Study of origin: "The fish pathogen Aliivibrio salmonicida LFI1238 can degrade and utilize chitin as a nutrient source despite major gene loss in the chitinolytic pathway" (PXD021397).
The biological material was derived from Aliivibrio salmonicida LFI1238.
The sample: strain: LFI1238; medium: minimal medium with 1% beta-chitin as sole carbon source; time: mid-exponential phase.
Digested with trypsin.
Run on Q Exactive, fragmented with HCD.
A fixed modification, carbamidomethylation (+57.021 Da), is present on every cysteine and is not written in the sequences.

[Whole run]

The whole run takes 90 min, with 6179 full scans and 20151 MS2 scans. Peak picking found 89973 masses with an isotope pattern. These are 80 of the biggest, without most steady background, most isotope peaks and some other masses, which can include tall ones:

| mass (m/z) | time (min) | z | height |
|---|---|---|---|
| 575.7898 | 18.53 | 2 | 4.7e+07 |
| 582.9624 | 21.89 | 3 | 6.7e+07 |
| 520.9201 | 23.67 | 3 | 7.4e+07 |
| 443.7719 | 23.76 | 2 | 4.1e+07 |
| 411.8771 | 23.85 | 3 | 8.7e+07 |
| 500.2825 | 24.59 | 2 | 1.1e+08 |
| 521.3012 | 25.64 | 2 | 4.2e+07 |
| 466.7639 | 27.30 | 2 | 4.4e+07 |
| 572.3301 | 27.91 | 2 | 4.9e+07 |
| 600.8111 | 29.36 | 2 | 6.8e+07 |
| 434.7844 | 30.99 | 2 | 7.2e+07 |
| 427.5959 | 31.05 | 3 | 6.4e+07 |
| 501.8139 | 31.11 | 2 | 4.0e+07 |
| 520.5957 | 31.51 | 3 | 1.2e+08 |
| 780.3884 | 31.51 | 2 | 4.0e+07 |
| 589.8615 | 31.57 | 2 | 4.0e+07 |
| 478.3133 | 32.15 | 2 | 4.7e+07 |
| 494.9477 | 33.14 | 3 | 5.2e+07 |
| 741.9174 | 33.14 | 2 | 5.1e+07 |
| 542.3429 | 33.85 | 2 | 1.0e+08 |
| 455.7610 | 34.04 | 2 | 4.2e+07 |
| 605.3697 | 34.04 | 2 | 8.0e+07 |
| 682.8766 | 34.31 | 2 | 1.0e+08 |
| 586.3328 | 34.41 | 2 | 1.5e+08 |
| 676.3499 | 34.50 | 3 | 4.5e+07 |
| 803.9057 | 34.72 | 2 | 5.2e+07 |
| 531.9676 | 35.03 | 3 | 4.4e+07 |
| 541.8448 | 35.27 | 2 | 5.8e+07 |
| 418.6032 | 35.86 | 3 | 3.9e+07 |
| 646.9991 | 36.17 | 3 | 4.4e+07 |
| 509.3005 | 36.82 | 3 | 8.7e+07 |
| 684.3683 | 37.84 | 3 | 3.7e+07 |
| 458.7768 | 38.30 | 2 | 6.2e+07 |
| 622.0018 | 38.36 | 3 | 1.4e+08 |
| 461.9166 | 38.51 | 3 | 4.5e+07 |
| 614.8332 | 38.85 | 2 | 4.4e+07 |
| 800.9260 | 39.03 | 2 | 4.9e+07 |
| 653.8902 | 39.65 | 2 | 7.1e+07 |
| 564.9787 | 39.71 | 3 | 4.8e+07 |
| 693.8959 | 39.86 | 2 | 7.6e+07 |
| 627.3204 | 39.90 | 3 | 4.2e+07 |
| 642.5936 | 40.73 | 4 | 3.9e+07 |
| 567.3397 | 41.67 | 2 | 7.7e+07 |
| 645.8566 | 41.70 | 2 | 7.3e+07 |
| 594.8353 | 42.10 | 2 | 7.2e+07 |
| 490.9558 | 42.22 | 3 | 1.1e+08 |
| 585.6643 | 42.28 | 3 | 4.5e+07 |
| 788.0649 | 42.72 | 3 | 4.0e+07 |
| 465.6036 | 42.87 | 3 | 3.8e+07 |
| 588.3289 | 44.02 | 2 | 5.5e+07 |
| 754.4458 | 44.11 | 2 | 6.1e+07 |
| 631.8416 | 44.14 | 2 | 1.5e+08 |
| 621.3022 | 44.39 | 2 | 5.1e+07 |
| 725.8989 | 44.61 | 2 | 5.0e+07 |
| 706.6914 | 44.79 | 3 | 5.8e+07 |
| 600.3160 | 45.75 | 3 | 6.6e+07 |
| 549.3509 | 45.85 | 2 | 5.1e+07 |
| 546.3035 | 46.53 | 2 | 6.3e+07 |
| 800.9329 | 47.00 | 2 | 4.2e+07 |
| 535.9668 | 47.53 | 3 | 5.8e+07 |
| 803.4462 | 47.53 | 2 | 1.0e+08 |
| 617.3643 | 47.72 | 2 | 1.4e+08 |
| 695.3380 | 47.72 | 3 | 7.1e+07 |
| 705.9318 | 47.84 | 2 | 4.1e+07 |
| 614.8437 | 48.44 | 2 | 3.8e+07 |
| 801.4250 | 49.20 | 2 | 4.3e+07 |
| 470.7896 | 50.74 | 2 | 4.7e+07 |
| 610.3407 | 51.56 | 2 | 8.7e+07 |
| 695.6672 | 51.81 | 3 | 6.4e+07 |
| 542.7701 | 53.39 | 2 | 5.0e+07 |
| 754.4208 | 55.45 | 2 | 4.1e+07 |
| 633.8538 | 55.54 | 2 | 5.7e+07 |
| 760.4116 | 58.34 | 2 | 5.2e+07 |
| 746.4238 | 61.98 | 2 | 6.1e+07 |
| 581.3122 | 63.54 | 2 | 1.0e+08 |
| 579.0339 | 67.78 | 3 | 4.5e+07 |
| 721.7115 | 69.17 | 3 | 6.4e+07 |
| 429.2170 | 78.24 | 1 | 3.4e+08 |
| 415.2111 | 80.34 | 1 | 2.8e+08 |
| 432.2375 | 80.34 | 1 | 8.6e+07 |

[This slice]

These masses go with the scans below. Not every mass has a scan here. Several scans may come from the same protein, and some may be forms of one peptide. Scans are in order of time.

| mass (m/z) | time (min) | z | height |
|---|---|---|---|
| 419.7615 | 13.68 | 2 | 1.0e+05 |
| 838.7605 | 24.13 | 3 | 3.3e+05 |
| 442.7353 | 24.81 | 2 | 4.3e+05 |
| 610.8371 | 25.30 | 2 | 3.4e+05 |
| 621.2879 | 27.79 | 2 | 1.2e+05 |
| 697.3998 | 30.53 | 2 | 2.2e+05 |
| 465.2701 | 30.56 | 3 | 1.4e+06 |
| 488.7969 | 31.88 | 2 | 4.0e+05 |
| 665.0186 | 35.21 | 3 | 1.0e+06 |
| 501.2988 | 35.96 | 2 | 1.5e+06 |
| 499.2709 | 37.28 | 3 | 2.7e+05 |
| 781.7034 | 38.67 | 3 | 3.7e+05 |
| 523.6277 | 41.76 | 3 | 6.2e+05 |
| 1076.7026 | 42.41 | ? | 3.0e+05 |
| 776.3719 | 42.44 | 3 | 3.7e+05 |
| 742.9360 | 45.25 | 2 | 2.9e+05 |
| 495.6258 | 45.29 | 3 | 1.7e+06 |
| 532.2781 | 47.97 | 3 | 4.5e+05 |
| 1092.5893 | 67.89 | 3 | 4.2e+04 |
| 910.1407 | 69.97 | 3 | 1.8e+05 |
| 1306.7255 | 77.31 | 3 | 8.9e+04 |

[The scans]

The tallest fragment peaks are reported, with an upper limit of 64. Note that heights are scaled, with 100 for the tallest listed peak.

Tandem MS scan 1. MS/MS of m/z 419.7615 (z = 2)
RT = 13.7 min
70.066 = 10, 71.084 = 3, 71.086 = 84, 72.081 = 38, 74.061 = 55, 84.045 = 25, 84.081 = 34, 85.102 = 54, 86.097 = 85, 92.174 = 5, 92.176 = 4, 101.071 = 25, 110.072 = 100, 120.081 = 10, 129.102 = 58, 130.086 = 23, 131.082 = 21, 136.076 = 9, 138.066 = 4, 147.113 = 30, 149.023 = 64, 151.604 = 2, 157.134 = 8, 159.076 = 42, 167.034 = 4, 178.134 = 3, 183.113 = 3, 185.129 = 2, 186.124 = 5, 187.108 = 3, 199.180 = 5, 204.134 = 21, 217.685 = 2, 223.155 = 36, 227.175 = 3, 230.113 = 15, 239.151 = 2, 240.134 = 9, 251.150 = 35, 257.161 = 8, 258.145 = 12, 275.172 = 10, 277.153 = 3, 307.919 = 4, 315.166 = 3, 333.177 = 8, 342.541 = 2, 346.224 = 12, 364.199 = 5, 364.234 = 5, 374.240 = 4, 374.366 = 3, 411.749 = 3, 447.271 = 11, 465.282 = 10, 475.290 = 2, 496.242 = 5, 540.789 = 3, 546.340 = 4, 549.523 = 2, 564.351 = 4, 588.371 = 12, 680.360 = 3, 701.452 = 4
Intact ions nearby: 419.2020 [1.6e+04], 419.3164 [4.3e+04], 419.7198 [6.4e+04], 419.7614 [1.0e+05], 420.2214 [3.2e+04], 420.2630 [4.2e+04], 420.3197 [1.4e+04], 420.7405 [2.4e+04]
Proposed peptide: HLLTVQK (prob. 0.99)
From: Lipoprotein (VSAL_I0270, B6EPH5)
Ion assignments: 110.072 -> imm H; 86.097 -> imm L/I; 129.102 -> y1-18; 74.061 -> imm T; 72.081 -> imm V; 223.155 -> a2; 251.150 -> b2; 84.081 -> imm K-17; 147.113 -> y1; 84.045 -> imm Q-17; 101.071 -> imm Q; 130.086 -> y1-17; 258.145 -> y2-17; 346.224 -> b3-18; 588.371 -> y5; 447.271 -> b4-18; 465.282 -> b4; 275.172 -> y2; 257.161 -> y2-18; 199.180 -> internal LL-28; 364.234 -> b3; 374.240 -> y3; 701.452 -> y6; 564.351 -> b5; 546.340 -> b5-18; 227.175 -> internal LL; 475.290 -> y4

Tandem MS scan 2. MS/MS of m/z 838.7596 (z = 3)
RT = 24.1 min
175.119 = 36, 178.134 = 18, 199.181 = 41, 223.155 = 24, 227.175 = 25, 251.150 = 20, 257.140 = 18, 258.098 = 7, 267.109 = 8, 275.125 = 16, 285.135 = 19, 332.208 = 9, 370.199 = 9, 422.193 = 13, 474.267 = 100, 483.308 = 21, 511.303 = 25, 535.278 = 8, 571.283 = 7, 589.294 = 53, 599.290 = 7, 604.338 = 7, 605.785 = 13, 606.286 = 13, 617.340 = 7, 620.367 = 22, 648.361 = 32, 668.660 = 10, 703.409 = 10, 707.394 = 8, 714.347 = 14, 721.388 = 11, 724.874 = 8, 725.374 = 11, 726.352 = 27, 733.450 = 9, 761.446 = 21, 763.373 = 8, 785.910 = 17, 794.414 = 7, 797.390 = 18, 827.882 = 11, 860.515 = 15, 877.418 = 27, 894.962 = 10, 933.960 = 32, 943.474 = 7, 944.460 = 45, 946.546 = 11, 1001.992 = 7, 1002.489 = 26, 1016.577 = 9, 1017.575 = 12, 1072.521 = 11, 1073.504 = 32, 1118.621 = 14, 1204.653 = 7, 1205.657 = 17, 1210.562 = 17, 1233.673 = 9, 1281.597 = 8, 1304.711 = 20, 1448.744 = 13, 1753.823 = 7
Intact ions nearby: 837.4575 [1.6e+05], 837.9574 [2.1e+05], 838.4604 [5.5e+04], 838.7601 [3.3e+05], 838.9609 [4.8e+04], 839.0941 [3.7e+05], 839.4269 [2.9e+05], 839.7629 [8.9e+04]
Proposed peptide: unidentified
Part of the spectrum fits: LLFHHIVTSANAHEFAHNGIER (3+), giving 175.119 -> y1; 227.175 -> b2; 474.267 -> y4; 511.303 -> b4; 648.361 -> b5; 725.374 -> y6; 761.446 -> b6; 860.515 -> b7; 943.474 -> y8; 1072.521 -> y9; 1233.673 -> b11; 1304.711 -> b12

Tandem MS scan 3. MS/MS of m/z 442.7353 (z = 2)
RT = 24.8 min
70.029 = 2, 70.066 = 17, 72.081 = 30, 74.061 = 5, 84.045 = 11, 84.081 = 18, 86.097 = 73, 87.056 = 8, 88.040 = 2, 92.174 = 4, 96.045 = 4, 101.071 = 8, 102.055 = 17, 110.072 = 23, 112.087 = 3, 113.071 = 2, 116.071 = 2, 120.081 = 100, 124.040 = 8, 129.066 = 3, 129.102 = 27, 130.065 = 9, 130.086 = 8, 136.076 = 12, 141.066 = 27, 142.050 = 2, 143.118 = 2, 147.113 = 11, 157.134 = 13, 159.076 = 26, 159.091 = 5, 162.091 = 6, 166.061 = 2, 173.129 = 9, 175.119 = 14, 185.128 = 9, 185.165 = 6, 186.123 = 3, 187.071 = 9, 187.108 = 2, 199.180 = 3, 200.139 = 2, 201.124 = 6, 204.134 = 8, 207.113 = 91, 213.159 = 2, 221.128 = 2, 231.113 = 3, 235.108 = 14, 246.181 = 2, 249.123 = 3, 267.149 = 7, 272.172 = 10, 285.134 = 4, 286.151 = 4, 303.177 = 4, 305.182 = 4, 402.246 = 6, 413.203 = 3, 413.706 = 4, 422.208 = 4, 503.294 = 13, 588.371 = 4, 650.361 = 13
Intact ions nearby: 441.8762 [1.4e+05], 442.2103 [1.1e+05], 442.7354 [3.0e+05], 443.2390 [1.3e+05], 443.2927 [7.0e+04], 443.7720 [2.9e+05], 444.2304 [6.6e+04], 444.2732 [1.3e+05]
Proposed peptide: SFFTVQR (prob. 0.99)
From: UDP-N-acetylmuramate--L-alanine ligase (murC, B6ELH4)
Ion assignments: 120.081 -> imm F; 207.113 -> a2; 72.081 -> imm V; 175.119 -> y1; 235.108 -> b2; 650.361 -> y5; 503.294 -> y4; 84.045 -> imm Q-17; 101.071 -> imm Q; 402.246 -> y3; 74.061 -> imm T; 286.151 -> y2-17; 303.177 -> y2; 112.087 -> imm R-17

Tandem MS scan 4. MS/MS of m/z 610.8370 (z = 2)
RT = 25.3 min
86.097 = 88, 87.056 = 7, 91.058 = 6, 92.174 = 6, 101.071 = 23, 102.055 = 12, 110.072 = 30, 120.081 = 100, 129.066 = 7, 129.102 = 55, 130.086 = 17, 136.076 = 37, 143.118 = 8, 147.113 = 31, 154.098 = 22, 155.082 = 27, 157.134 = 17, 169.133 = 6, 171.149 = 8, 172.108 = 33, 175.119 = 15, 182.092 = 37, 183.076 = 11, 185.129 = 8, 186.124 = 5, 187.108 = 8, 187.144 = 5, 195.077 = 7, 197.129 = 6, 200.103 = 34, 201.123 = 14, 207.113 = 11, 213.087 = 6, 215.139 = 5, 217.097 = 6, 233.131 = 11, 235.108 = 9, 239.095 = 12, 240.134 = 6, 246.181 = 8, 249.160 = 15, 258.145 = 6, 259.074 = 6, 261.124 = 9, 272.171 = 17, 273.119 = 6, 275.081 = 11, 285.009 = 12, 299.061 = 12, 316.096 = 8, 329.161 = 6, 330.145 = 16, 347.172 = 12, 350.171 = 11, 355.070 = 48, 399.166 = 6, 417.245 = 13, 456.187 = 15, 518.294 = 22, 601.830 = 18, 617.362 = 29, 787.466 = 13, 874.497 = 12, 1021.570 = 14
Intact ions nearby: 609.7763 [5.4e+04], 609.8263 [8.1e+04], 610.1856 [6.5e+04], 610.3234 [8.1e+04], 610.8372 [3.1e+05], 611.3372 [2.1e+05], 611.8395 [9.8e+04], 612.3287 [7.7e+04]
Proposed peptide: QAFSGIVTGNVK (prob. 0.99)
From: Pyrimidine/purine nucleotide 5'-monophosphate nucleosidase (VSAL_I0695, B6EGG4)
Ion assignments: 120.081 -> imm F; 86.097 -> imm L/I; 129.102 -> y1-18; 182.092 -> b2-18; 200.103 -> b2; 172.108 -> a2; 147.113 -> y1; 617.362 -> y6; 101.071 -> a1; 518.294 -> y5; 601.830 -> prec-18(2+); 130.086 -> y1-17; 330.145 -> b3-17; 201.123 -> internal VT; 1021.570 -> y10; 787.466 -> y8; 417.245 -> y4; 874.497 -> y9; 347.172 -> b3; 207.113 -> internal FS-28; 183.076 -> b2-17; 235.108 -> internal FS; 246.181 -> y2; 87.056 -> imm N; 217.097 -> internal FS-18; 329.161 -> b3-18; 258.145 -> internal SGI; 240.134 -> internal SGI-18; 273.119 -> internal TGN

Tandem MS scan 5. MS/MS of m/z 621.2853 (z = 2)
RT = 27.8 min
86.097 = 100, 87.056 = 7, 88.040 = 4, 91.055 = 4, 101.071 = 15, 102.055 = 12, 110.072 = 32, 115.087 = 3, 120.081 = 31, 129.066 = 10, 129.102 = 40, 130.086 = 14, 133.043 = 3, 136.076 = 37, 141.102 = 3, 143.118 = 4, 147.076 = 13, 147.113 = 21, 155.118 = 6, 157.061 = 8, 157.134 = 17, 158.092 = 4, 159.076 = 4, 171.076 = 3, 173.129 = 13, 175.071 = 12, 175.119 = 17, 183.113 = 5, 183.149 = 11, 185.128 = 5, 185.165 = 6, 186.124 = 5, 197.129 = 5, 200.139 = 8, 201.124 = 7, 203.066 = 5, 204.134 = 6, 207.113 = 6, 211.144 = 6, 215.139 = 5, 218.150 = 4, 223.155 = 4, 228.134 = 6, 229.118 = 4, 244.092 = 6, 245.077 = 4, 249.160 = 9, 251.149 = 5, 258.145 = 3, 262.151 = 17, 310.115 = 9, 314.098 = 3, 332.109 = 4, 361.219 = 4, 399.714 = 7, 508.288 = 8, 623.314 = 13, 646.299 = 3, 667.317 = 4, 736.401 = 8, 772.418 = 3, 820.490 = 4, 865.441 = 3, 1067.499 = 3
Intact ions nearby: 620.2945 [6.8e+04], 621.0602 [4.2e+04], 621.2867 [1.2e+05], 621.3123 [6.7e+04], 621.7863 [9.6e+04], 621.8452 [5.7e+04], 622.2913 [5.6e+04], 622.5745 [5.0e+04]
Proposed peptide: SSSDELDFVSR (prob. 0.99)
From: Phenazine biosynthesis-like protein (VSAL_I1506, B6EL91)
Ion assignments: 86.097 -> imm L/I; 120.081 -> imm F; 175.119 -> y1; 262.151 -> y2; 147.076 -> a2; 623.314 -> y5; 175.071 -> b2; 102.055 -> imm E; 508.288 -> y4; 736.401 -> y6; 157.061 -> b2-18; 244.092 -> b3-18; 332.109 -> internal SDE; 361.219 -> y3; 88.040 -> imm D; 158.092 -> y1-17; 1067.499 -> y9; 865.441 -> y7; 314.098 -> internal SDE-18

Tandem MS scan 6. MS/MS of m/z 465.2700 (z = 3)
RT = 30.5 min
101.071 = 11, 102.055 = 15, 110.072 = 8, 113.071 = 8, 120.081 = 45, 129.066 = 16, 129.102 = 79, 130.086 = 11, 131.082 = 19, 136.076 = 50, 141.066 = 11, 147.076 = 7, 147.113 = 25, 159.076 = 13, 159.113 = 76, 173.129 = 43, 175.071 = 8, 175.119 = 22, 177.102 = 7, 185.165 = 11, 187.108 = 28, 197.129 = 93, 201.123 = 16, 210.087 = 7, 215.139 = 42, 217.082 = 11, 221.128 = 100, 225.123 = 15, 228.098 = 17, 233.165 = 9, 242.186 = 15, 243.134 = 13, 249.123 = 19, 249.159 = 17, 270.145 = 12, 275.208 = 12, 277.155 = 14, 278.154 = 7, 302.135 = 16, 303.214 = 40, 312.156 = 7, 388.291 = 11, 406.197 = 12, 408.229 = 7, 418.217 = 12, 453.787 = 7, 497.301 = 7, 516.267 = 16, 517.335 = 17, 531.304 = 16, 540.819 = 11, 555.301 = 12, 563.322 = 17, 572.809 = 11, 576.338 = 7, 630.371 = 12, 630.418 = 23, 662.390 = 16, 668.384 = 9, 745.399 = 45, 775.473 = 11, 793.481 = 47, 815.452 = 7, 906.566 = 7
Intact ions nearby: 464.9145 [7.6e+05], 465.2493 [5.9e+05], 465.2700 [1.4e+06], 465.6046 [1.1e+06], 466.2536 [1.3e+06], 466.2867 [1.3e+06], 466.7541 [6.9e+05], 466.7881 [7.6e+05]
Proposed peptide: ELASSIYLELKK (prob. 0.99)
From: Methionine--tRNA ligase (metG, B6EIY5)
Ion assignments: 129.102 -> y1-18; 136.076 -> imm Y; 793.481 -> y6; 215.139 -> a2; 147.113 -> y1; 630.418 -> y5; 517.335 -> y4; 225.123 -> b2-18; 102.055 -> a1; 243.134 -> b2; 406.197 -> internal YLE; 275.208 -> y2; 540.819 -> y9(2+); 130.086 -> y1-17; 775.473 -> y6-18; 388.291 -> y3; 576.338 -> y10(2+); 453.787 -> y7(2+); 906.566 -> y7; 497.301 -> y8(2+)

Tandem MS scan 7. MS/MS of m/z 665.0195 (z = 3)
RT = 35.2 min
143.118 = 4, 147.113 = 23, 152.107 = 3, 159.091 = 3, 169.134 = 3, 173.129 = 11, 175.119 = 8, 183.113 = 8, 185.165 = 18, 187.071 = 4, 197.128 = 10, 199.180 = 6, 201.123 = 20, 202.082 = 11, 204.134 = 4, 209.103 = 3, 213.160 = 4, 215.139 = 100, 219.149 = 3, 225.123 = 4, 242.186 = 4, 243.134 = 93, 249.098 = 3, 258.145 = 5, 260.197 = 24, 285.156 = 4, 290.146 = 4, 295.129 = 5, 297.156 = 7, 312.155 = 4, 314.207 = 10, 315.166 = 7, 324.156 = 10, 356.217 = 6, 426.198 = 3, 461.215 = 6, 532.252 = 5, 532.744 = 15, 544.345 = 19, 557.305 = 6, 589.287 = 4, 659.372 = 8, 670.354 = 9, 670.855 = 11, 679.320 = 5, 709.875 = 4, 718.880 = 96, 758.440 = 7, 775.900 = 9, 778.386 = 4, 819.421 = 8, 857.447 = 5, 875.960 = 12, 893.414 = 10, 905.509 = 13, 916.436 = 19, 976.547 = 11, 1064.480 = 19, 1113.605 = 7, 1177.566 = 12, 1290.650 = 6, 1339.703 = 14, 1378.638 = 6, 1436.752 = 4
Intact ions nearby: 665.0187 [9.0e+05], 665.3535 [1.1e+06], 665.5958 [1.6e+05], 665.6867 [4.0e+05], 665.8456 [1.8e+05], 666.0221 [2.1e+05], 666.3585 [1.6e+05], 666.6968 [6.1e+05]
Proposed peptide: LELSNPPEHAFVDGNIIK (prob. 0.99)
From: Pyrimidine/purine nucleotide 5'-monophosphate nucleosidase (VSAL_I0695, B6EGG4)
Ion assignments: 215.139 -> a2; 718.880 -> y13(2+); 243.134 -> b2; 260.197 -> y2; 147.113 -> y1; 201.123 -> internal LS; 544.345 -> y5; 1339.703 -> y12; 905.509 -> y8; 875.960 -> y16(2+); 202.082 -> internal SN; 976.547 -> y9; 173.129 -> internal LS-28; 670.855 -> y12(2+) M+1; 324.156 -> internal PPE; 775.900 -> y14(2+); 670.354 -> y12(2+); 819.421 -> y15(2+); 659.372 -> y6; 183.113 -> internal LS-18; 315.166 -> internal LSN; 1113.605 -> y10; 297.156 -> internal LSN-18; 758.440 -> y7; 356.217 -> b3; 557.305 -> y10(2+); 461.215 -> internal PPEH; 532.252 -> internal PPEHA; 679.320 -> internal PPEHAF; 1436.752 -> y13; 285.156 -> internal GNI; 225.123 -> b2-18; 242.186 -> y2-18; 709.875 -> y13-18(2+); 209.103 -> internal HA

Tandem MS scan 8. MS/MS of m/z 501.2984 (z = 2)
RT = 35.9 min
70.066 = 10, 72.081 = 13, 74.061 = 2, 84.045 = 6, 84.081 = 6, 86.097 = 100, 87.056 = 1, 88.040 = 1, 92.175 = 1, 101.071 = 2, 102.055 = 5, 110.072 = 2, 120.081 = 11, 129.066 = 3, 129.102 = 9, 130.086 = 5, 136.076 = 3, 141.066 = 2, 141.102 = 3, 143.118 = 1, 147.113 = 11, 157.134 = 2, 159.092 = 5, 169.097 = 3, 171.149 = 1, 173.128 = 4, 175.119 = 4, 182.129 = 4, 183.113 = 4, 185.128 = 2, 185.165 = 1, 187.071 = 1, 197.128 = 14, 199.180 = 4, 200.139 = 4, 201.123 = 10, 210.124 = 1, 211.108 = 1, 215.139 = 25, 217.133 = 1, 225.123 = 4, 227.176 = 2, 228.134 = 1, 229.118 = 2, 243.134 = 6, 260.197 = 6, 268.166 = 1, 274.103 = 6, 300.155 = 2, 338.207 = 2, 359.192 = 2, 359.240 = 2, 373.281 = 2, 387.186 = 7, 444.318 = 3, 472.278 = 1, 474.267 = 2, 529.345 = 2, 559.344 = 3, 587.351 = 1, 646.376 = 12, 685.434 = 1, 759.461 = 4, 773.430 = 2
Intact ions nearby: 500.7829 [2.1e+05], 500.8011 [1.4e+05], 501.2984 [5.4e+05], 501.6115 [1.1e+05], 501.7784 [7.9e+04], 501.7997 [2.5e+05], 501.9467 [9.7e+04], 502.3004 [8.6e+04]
Proposed peptide: ELLSDALIK (prob. 0.99)
From: Lipoprotein (VSAL_I0270, B6EPH5)
Ion assignments: 86.097 -> imm L/I; 215.139 -> a2; 646.376 -> y6; 147.113 -> y1; 201.123 -> internal LS; 129.102 -> y1-18; 387.186 -> internal LSDA; 243.134 -> b2; 274.103 -> internal SDA; 84.045 -> imm E-18; 260.197 -> y2; 84.081 -> imm K-17; 130.086 -> y1-17; 102.055 -> a1; 225.123 -> b2-18; 183.113 -> internal LS-18; 759.461 -> y7; 199.180 -> internal LL-28; 173.128 -> internal LS-28; 444.318 -> y4; 559.344 -> y5; 185.128 -> internal AL; 157.134 -> internal AL-28; 300.155 -> internal DAL; 338.207 -> b3-18; 227.176 -> internal LL; 373.281 -> y3; 187.071 -> internal DA; 88.040 -> imm D
Looks chimeric with: QVWIDALR (2+), giving 175.119 -> y1; 228.134 -> b2; 359.240 -> y3; 474.267 -> y4; 587.351 -> y5; 773.430 -> y6

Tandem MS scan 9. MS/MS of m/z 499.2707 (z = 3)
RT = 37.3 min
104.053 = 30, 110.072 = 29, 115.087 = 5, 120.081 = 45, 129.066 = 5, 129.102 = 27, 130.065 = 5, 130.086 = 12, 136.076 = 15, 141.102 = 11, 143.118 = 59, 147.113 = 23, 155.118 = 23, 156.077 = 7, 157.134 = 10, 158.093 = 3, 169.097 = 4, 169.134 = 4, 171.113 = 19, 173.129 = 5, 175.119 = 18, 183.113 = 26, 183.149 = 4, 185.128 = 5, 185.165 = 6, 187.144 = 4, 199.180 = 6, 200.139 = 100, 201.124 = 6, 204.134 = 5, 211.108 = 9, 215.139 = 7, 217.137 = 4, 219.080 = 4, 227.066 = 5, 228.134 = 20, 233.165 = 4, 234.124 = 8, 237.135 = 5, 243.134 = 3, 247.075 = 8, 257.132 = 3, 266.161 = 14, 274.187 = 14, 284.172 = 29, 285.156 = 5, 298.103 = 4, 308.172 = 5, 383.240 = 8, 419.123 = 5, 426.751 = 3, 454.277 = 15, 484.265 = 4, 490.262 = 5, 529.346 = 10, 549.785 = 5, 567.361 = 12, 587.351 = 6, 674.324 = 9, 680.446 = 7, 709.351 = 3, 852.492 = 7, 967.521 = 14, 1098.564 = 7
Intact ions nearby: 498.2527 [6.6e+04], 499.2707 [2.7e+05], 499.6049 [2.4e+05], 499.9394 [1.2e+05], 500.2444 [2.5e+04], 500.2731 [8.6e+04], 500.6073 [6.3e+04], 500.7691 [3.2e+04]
Proposed peptide: NIGIMDGDLLAVHK (prob. 0.99)
From: LexA repressor (lexA, B6ENU0)
Ion assignments: 200.139 -> a2; 143.118 -> internal IG-28; 104.053 -> imm M; 110.072 -> imm H; 284.172 -> y2; 129.102 -> y1-18; 147.113 -> y1; 228.134 -> b2; 171.113 -> internal IG; 454.277 -> y4; 266.161 -> y2-18; 967.521 -> y9; 130.086 -> y1-17; 567.361 -> y5; 157.134 -> internal LA-28; 211.108 -> b2-17; 383.240 -> y3; 247.075 -> internal MD; 680.446 -> y6; 1098.564 -> y10; 852.492 -> y8; 237.135 -> internal VH; 308.172 -> internal AVH; 185.128 -> internal LA; 419.123 -> internal MDGD; 285.156 -> b3; 549.785 -> y10(2+); 219.080 -> internal MD-28; 484.265 -> y9(2+); 426.751 -> y8(2+)

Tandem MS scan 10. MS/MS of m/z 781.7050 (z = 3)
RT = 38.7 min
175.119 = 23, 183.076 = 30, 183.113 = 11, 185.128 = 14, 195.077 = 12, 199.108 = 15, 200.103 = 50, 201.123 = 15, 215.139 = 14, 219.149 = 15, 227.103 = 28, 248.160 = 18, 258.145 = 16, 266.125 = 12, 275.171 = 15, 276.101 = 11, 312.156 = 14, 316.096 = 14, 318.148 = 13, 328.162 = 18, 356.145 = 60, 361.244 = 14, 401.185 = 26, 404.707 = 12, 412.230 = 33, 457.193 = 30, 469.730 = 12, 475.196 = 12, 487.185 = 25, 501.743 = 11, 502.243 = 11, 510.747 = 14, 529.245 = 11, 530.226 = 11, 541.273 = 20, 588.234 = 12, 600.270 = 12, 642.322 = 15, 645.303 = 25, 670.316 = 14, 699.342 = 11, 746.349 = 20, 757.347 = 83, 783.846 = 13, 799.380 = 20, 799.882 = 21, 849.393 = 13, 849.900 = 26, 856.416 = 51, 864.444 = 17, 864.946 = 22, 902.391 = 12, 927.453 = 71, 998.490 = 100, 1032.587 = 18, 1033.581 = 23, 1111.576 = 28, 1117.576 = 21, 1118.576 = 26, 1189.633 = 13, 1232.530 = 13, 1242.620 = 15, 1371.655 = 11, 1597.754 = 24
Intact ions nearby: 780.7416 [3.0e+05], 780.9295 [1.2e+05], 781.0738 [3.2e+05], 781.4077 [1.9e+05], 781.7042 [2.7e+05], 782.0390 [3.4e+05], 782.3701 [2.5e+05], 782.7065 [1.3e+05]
Proposed peptide: AQQM[Oxidation]GITPEEMIAAVSEEHQK (prob. 0.99)
From: Methionine--tRNA ligase (metG, B6EIY5)
Ion assignments: 998.490 -> y9; 757.347 -> y6; 927.453 -> y8; 356.145 -> internal PEE; 856.416 -> y7; 200.103 -> b2; 412.230 -> y3; 183.076 -> b2-17; 457.193 -> internal TPEE; 227.103 -> internal PE; 1111.576 -> y10; 849.900 -> y15(2+); 645.303 -> b6; 487.185 -> internal PEEM; 1597.754 -> y14; 799.882 -> y14(2+) M+1; 541.273 -> y4; 799.380 -> y14(2+); 746.349 -> b7; 328.162 -> b3; 258.145 -> y2-17; 199.108 -> internal TP; 275.171 -> y2; 1242.620 -> y11; 185.128 -> internal IA; 215.139 -> internal IT; 670.316 -> y5; 1232.530 -> b11; 318.148 -> internal M[Oxidation]GI; 600.270 -> internal PEEMI; 266.125 -> internal HQ; 475.196 -> b4; 276.101 -> internal QM[Oxidation]; 1371.655 -> y12

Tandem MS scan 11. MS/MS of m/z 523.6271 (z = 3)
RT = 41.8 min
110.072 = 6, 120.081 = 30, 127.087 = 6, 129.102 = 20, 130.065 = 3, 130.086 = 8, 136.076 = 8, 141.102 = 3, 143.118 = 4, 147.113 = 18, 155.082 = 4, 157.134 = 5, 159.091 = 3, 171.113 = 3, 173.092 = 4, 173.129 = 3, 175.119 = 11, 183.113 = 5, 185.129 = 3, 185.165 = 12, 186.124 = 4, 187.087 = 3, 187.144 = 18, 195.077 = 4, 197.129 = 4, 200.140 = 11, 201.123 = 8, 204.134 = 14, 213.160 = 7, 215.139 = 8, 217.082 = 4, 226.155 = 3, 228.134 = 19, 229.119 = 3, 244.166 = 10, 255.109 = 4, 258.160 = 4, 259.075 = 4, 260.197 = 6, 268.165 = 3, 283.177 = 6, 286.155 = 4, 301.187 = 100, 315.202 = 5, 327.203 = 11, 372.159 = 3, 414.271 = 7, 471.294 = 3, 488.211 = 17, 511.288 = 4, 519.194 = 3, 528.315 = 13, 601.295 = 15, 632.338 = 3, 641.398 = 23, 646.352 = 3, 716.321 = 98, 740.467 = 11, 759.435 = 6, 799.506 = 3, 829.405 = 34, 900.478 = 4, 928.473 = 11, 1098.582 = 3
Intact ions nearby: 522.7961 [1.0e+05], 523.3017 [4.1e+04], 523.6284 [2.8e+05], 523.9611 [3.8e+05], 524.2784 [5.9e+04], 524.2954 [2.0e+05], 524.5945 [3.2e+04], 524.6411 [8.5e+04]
Proposed peptide: DRTDLDIVLNIPGK (prob. 0.99)
From: UDP-N-acetylmuramate--L-alanine ligase (murC, B6ELH4)
Ion assignments: 301.187 -> y3; 716.321 -> b6; 829.405 -> b7; 641.398 -> y6; 129.102 -> y1-18; 228.134 -> internal LN; 147.113 -> y1; 488.211 -> b4; 601.295 -> b5; 204.134 -> y2; 528.315 -> y5; 185.165 -> internal IV-28; 740.467 -> y7; 200.140 -> internal LN-28; 327.203 -> internal VLN; 928.473 -> b8; 130.086 -> y1-17; 201.123 -> internal DL-28; 213.160 -> internal IV; 414.271 -> y4; 127.087 -> internal PG-28; 283.177 -> y3-18; 186.124 -> y2-18; 155.082 -> internal PG; 900.478 -> a8; 217.082 -> internal TD; 255.109 -> b2-17; 511.288 -> y5-17; 229.119 -> internal DL; 268.165 -> internal IPG

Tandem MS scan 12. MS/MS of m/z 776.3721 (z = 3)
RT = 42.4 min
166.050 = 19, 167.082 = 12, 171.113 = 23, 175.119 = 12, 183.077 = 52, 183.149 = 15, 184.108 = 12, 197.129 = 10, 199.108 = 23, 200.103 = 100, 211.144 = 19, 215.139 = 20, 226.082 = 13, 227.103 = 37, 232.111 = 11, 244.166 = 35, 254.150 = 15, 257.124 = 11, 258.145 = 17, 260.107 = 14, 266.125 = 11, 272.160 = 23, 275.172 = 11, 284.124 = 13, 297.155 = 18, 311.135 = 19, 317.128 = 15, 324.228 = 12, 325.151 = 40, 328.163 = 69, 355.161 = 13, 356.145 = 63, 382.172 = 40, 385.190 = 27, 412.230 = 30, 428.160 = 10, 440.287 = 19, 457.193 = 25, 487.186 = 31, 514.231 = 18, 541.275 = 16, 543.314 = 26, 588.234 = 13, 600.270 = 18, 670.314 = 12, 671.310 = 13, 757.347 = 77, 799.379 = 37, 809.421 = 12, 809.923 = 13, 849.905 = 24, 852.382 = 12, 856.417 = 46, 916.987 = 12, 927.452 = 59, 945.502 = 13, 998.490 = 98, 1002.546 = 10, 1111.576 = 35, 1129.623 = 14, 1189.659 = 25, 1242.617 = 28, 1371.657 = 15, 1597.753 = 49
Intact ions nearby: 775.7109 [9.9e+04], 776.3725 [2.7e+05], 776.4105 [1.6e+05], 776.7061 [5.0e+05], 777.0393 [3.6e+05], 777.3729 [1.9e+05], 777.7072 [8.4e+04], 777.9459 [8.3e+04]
Relative to scan 10, this peptide measures about 16.00 Da lighter. Recurring here: scan 10's y8, y9, y10, y11, y12, y14, y14(2+) and y15(2+).
Proposed peptide: AQQMGITPEEMIAAVSEEHQK (prob. 0.99)
From: Methionine--tRNA ligase (metG, B6EIY5)
Ion assignments: 200.103 -> b2; 998.490 -> y9; 757.347 -> y6; 328.163 -> b3; 356.145 -> internal PEE; 927.452 -> y8; 183.077 -> b2-17; 1597.753 -> y14; 856.417 -> y7; 799.379 -> y14(2+); 227.103 -> internal PE; 1111.576 -> y10; 487.186 -> internal PEEM; 412.230 -> y3; 1242.617 -> y11; 457.193 -> internal TPEE; 849.905 -> y15(2+); 171.113 -> internal GI; 272.160 -> internal GIT; 199.108 -> internal TP; 215.139 -> internal IT; 311.135 -> b3-17; 600.270 -> internal PEEMI; 258.145 -> y2-17; 541.275 -> y4; 317.128 -> internal QMG; 1371.657 -> y12; 254.150 -> internal GIT-18; 260.107 -> internal QM; 671.310 -> internal PEEMIA; 670.314 -> y5; 266.125 -> internal HQ; 257.124 -> internal QQ; 275.172 -> y2; 232.111 -> internal QM-28; 197.129 -> internal IT-18

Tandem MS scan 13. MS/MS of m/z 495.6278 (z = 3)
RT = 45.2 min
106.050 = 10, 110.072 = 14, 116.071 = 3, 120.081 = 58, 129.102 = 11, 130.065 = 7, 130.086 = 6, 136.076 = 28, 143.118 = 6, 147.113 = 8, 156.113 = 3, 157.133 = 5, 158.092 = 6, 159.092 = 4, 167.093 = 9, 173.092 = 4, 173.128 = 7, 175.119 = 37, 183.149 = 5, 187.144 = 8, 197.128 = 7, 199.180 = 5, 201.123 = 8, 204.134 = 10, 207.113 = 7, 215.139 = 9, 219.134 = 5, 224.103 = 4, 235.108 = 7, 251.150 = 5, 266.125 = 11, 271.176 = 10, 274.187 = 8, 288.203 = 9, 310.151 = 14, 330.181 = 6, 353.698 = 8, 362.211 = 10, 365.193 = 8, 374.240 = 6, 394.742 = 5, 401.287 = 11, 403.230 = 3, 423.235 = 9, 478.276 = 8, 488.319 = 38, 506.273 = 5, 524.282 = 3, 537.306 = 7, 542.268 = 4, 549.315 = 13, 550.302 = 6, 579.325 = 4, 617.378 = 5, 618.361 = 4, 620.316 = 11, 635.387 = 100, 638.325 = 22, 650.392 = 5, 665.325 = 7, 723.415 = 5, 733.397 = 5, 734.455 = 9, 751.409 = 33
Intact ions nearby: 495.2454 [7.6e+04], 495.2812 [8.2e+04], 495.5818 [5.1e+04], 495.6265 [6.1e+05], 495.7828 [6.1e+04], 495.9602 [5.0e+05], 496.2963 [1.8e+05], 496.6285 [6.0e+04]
Proposed peptide: ATHLTNLVFSILR (prob. 0.90)
From: Pyrimidine/purine nucleotide 5'-monophosphate nucleosidase (VSAL_I0695, B6EGG4)
Ion assignments: 635.387 -> y5; 120.081 -> imm F; 488.319 -> y4; 175.119 -> y1; 751.409 -> b7; 638.325 -> b6; 110.072 -> imm H; 310.151 -> b3; 401.287 -> y3; 620.316 -> b6-18; 271.176 -> y2-17; 734.455 -> y6; 288.203 -> y2; 215.139 -> internal LT; 423.235 -> b4; 201.123 -> internal SI; 187.144 -> internal LT-28; 197.128 -> internal LT-18; 207.113 -> internal FS-28; 173.128 -> internal SI-28; 235.108 -> internal FS; 158.092 -> y1-17; 733.397 -> b7-18; 617.378 -> y5-18; 251.150 -> internal HL; 723.415 -> a7; 506.273 -> b5-18; 173.092 -> b2; 618.361 -> y5-17; 524.282 -> b5

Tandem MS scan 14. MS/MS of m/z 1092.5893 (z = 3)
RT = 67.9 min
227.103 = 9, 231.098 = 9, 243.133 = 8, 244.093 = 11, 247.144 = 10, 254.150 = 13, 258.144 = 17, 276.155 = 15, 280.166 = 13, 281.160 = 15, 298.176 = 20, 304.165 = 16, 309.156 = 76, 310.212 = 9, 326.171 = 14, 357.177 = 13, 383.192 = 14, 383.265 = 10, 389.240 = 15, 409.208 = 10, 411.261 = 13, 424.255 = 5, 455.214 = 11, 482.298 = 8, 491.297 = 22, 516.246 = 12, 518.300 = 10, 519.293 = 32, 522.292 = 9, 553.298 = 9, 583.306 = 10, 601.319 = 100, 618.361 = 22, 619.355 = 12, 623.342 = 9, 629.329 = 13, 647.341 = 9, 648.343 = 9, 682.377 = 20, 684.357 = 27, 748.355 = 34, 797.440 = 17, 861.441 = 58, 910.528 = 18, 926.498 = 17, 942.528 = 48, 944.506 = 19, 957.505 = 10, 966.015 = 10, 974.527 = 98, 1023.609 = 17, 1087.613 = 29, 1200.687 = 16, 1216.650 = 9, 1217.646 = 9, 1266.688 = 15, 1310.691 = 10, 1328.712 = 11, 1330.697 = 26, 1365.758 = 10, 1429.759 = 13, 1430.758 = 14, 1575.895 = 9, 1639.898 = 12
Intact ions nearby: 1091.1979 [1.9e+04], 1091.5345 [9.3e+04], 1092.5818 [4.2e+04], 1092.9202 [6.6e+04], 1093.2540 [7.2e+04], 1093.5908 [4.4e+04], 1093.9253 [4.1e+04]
Proposed peptide: FVGLTEPSIIAAEPPNPIVNELIIM[Oxidation]PDIEK (prob. 0.99)
From: Pyrimidine/purine nucleotide 5'-monophosphate nucleosidase (VSAL_I0695, B6EGG4)
Ion assignments: 601.319 -> y5; 974.527 -> y8; 309.156 -> internal PPN; 861.441 -> y7; 748.355 -> y6; 519.293 -> internal PPNPI; 1087.613 -> y9; 684.357 -> y6-64; 1330.697 -> y11; 618.361 -> internal PPNPIV; 298.176 -> internal PSI; 944.506 -> b9; 910.528 -> y8-64; 258.144 -> y2-18; 797.440 -> y7-64; 926.498 -> b9-18; 1023.609 -> y9-64; 304.165 -> b3; 1266.688 -> y23(2+); 389.240 -> y3; 276.155 -> y2; 326.171 -> internal PDI; 1430.758 -> y12 M+1; 357.177 -> internal NEL; 629.329 -> b6-18; 411.261 -> internal PSII; 1429.759 -> y12; 280.166 -> internal PSI-18; 1639.898 -> y14; 244.093 -> internal NE; 1328.712 -> b13; 455.214 -> internal PDIE; 957.505 -> y8-17; 518.300 -> b5; 1310.691 -> b13-18; 1365.758 -> y12-64; 247.144 -> b2; 966.015 -> y17-17(2+); 583.306 -> y5-18; 310.212 -> internal PIV; 1575.895 -> y14-64; 1217.646 -> y10 M+1; 647.341 -> b6; 1216.650 -> y10; 227.103 -> internal EP; 553.298 -> internal PIVNE; 231.098 -> internal TE; 482.298 -> internal PSIIA; 243.133 -> internal EL; 424.255 -> internal NPIV

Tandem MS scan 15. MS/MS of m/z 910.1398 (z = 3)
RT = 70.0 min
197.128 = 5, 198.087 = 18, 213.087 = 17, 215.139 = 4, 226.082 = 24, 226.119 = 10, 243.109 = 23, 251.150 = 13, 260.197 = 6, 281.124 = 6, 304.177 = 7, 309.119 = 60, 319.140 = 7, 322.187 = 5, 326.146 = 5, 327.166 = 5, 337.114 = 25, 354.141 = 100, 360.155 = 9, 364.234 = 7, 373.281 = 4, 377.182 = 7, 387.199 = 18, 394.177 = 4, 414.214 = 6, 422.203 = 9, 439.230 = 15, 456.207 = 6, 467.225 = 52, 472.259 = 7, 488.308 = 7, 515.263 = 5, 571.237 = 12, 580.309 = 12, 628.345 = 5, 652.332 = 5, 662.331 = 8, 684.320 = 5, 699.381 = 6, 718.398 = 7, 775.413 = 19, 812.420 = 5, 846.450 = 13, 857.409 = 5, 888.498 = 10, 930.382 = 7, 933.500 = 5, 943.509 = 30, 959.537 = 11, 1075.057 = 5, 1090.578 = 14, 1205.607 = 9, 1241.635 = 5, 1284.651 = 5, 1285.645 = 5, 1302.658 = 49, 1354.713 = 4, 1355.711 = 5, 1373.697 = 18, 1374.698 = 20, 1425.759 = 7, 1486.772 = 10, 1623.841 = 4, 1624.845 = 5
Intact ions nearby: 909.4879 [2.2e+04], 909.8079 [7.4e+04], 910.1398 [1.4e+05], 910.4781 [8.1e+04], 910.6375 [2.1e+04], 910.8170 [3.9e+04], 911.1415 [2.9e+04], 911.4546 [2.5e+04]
Proposed peptide: HNVDLIAIGN[Deamidated]GTASRETDAFVGDLLK isolated at M+1 (prob. 0.55)
From: RNA binding protein (VSAL_I0197, B6EPP8), if the peptide is right
Ion assignments: 488.308 -> y4; 260.197 -> y2; 1075.057 -> y21(2+); 373.281 -> y3

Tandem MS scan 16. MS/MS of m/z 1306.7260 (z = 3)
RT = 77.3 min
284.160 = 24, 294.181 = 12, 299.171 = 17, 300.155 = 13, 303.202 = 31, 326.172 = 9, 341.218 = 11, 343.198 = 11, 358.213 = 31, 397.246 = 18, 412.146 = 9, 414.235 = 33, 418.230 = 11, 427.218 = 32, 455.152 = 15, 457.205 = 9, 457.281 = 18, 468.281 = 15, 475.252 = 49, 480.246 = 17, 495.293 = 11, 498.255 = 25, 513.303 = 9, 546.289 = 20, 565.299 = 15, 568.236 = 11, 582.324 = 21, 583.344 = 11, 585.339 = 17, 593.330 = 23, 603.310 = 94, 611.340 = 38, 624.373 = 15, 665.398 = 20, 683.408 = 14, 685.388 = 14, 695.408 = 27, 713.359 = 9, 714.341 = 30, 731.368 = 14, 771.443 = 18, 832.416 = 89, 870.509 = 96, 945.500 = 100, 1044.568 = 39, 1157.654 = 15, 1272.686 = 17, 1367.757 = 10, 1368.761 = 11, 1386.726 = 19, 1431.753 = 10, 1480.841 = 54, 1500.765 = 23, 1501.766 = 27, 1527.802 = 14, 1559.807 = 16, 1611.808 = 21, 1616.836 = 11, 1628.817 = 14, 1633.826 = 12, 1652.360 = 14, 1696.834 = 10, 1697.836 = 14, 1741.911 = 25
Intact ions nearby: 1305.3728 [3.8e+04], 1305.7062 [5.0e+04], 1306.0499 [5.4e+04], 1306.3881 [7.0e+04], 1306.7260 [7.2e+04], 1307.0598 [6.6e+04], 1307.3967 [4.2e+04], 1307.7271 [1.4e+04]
Proposed peptide: GKLDPIFVPTIDALPSVLANIIQNNDLVLTQGAGDVGK isolated at M+2 (prob. 0.95)
From: UDP-N-acetylmuramate--L-alanine ligase (murC, B6ELH4)
Ion assignments: 945.500 -> y10; 870.509 -> b8; 603.310 -> y7; 832.416 -> y9; 1480.841 -> b14; 475.252 -> y5; 1044.568 -> y11; 611.340 -> internal PTIDAL; 414.235 -> b4; 427.218 -> internal PTID; 358.213 -> internal PIF; 303.202 -> y3; 714.341 -> y8-17; 1501.766 -> y15 M+1; 498.255 -> internal PTIDA; 1741.911 -> y17; 284.160 -> internal PSV; 1500.765 -> y15; 1611.808 -> y16-17; 582.324 -> internal PSVLAN; 546.289 -> y6; 1386.726 -> y14; 457.281 -> internal PIFV; 397.246 -> internal LPSV; 771.443 -> b7; 299.171 -> internal LAN; 1272.686 -> y13; 624.373 -> b6; 1157.654 -> y12; 468.281 -> internal PSVLA; 1628.817 -> y16; 731.368 -> y8; 300.155 -> internal IDA; 418.230 -> y4; 1368.761 -> b13 M+1; 343.198 -> internal LTQ; 341.218 -> internal NII; 1367.757 -> b13; 457.205 -> internal NNDL; 713.359 -> y8-18; 326.172 -> internal LDP

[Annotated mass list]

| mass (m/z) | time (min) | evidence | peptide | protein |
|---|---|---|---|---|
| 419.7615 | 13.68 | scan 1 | HLLTVQK | Lipoprotein (B6EPH5) |
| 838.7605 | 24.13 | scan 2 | unknown | - |
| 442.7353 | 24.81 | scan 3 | SFFTVQR | murC |
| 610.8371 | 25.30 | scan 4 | QAFSGIVTGNVK | Pyrimidine/purine nucleotide 5'-monophosphate nucleosidase (B6EGG4) |
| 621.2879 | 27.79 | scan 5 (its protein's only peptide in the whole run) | SSSDELDFVSR | Phenazine biosynthesis-like protein (B6EL91) (rests on one peptide) |
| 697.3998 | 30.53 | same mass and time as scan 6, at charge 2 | ELASSIYLELKK | metG |
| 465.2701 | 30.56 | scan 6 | ELASSIYLELKK | metG |
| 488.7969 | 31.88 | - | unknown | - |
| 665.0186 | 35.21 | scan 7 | LELSNPPEHAFVDGNIIK | Pyrimidine/purine nucleotide 5'-monophosphate nucleosidase (B6EGG4) |
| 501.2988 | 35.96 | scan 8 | ELLSDALIK | Lipoprotein (B6EPH5) |
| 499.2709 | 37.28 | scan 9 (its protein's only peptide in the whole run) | NIGIMDGDLLAVHK | lexA (rests on one peptide) |
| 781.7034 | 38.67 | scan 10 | AQQM[Oxidation]GITPEEMIAAVSEEHQK | metG |
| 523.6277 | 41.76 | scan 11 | DRTDLDIVLNIPGK | murC |
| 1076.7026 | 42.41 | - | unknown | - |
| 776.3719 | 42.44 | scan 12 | AQQMGITPEEMIAAVSEEHQK | metG |
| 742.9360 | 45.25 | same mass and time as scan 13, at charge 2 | ATHLTNLVFSILR | Pyrimidine/purine nucleotide 5'-monophosphate nucleosidase (B6EGG4) |
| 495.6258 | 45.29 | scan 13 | ATHLTNLVFSILR | Pyrimidine/purine nucleotide 5'-monophosphate nucleosidase (B6EGG4) |
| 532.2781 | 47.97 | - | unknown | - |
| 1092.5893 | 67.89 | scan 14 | FVGLTEPSIIAAEPPNPIVNELIIM[Oxidation]PDIEK | Pyrimidine/purine nucleotide 5'-monophosphate nucleosidase (B6EGG4) |
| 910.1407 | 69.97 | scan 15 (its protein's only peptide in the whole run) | HNVDLIAIGN[Deamidated]GTASRETDAFVGDLLK isolated at M+1 (uncertain) | RNA binding protein (B6EPP8), if the peptide is right (rests on one peptide) |
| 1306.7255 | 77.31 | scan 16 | GKLDPIFVPTIDALPSVLANIIQNNDLVLTQGAGDVGK isolated at M+2 | murC |

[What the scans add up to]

- Scans 1 and 8: 2 peptides of Lipoprotein (VSAL_I0270, B6EPH5). These scans cover residues 142-157 of its 174 residues.
- Scans 3, 11 and 16: 3 peptides of UDP-N-acetylmuramate--L-alanine ligase (murC, B6ELH4). These scans cover residues 273-279, 281-294 and 431-468 of its 487 residues.
- Scans 4, 7, 13 and 14: 4 peptides of Pyrimidine/purine nucleotide 5'-monophosphate nucleosidase (VSAL_I0695, B6EGG4). These scans cover residues 74-91, 122-134, 208-237 and 387-398 of its 452 residues.
- Scans 6, 10 and 12: 2 peptides of Methionine--tRNA ligase (metG, B6EIY5). These scans cover residues 63-83 and 105-116 of its 686 residues.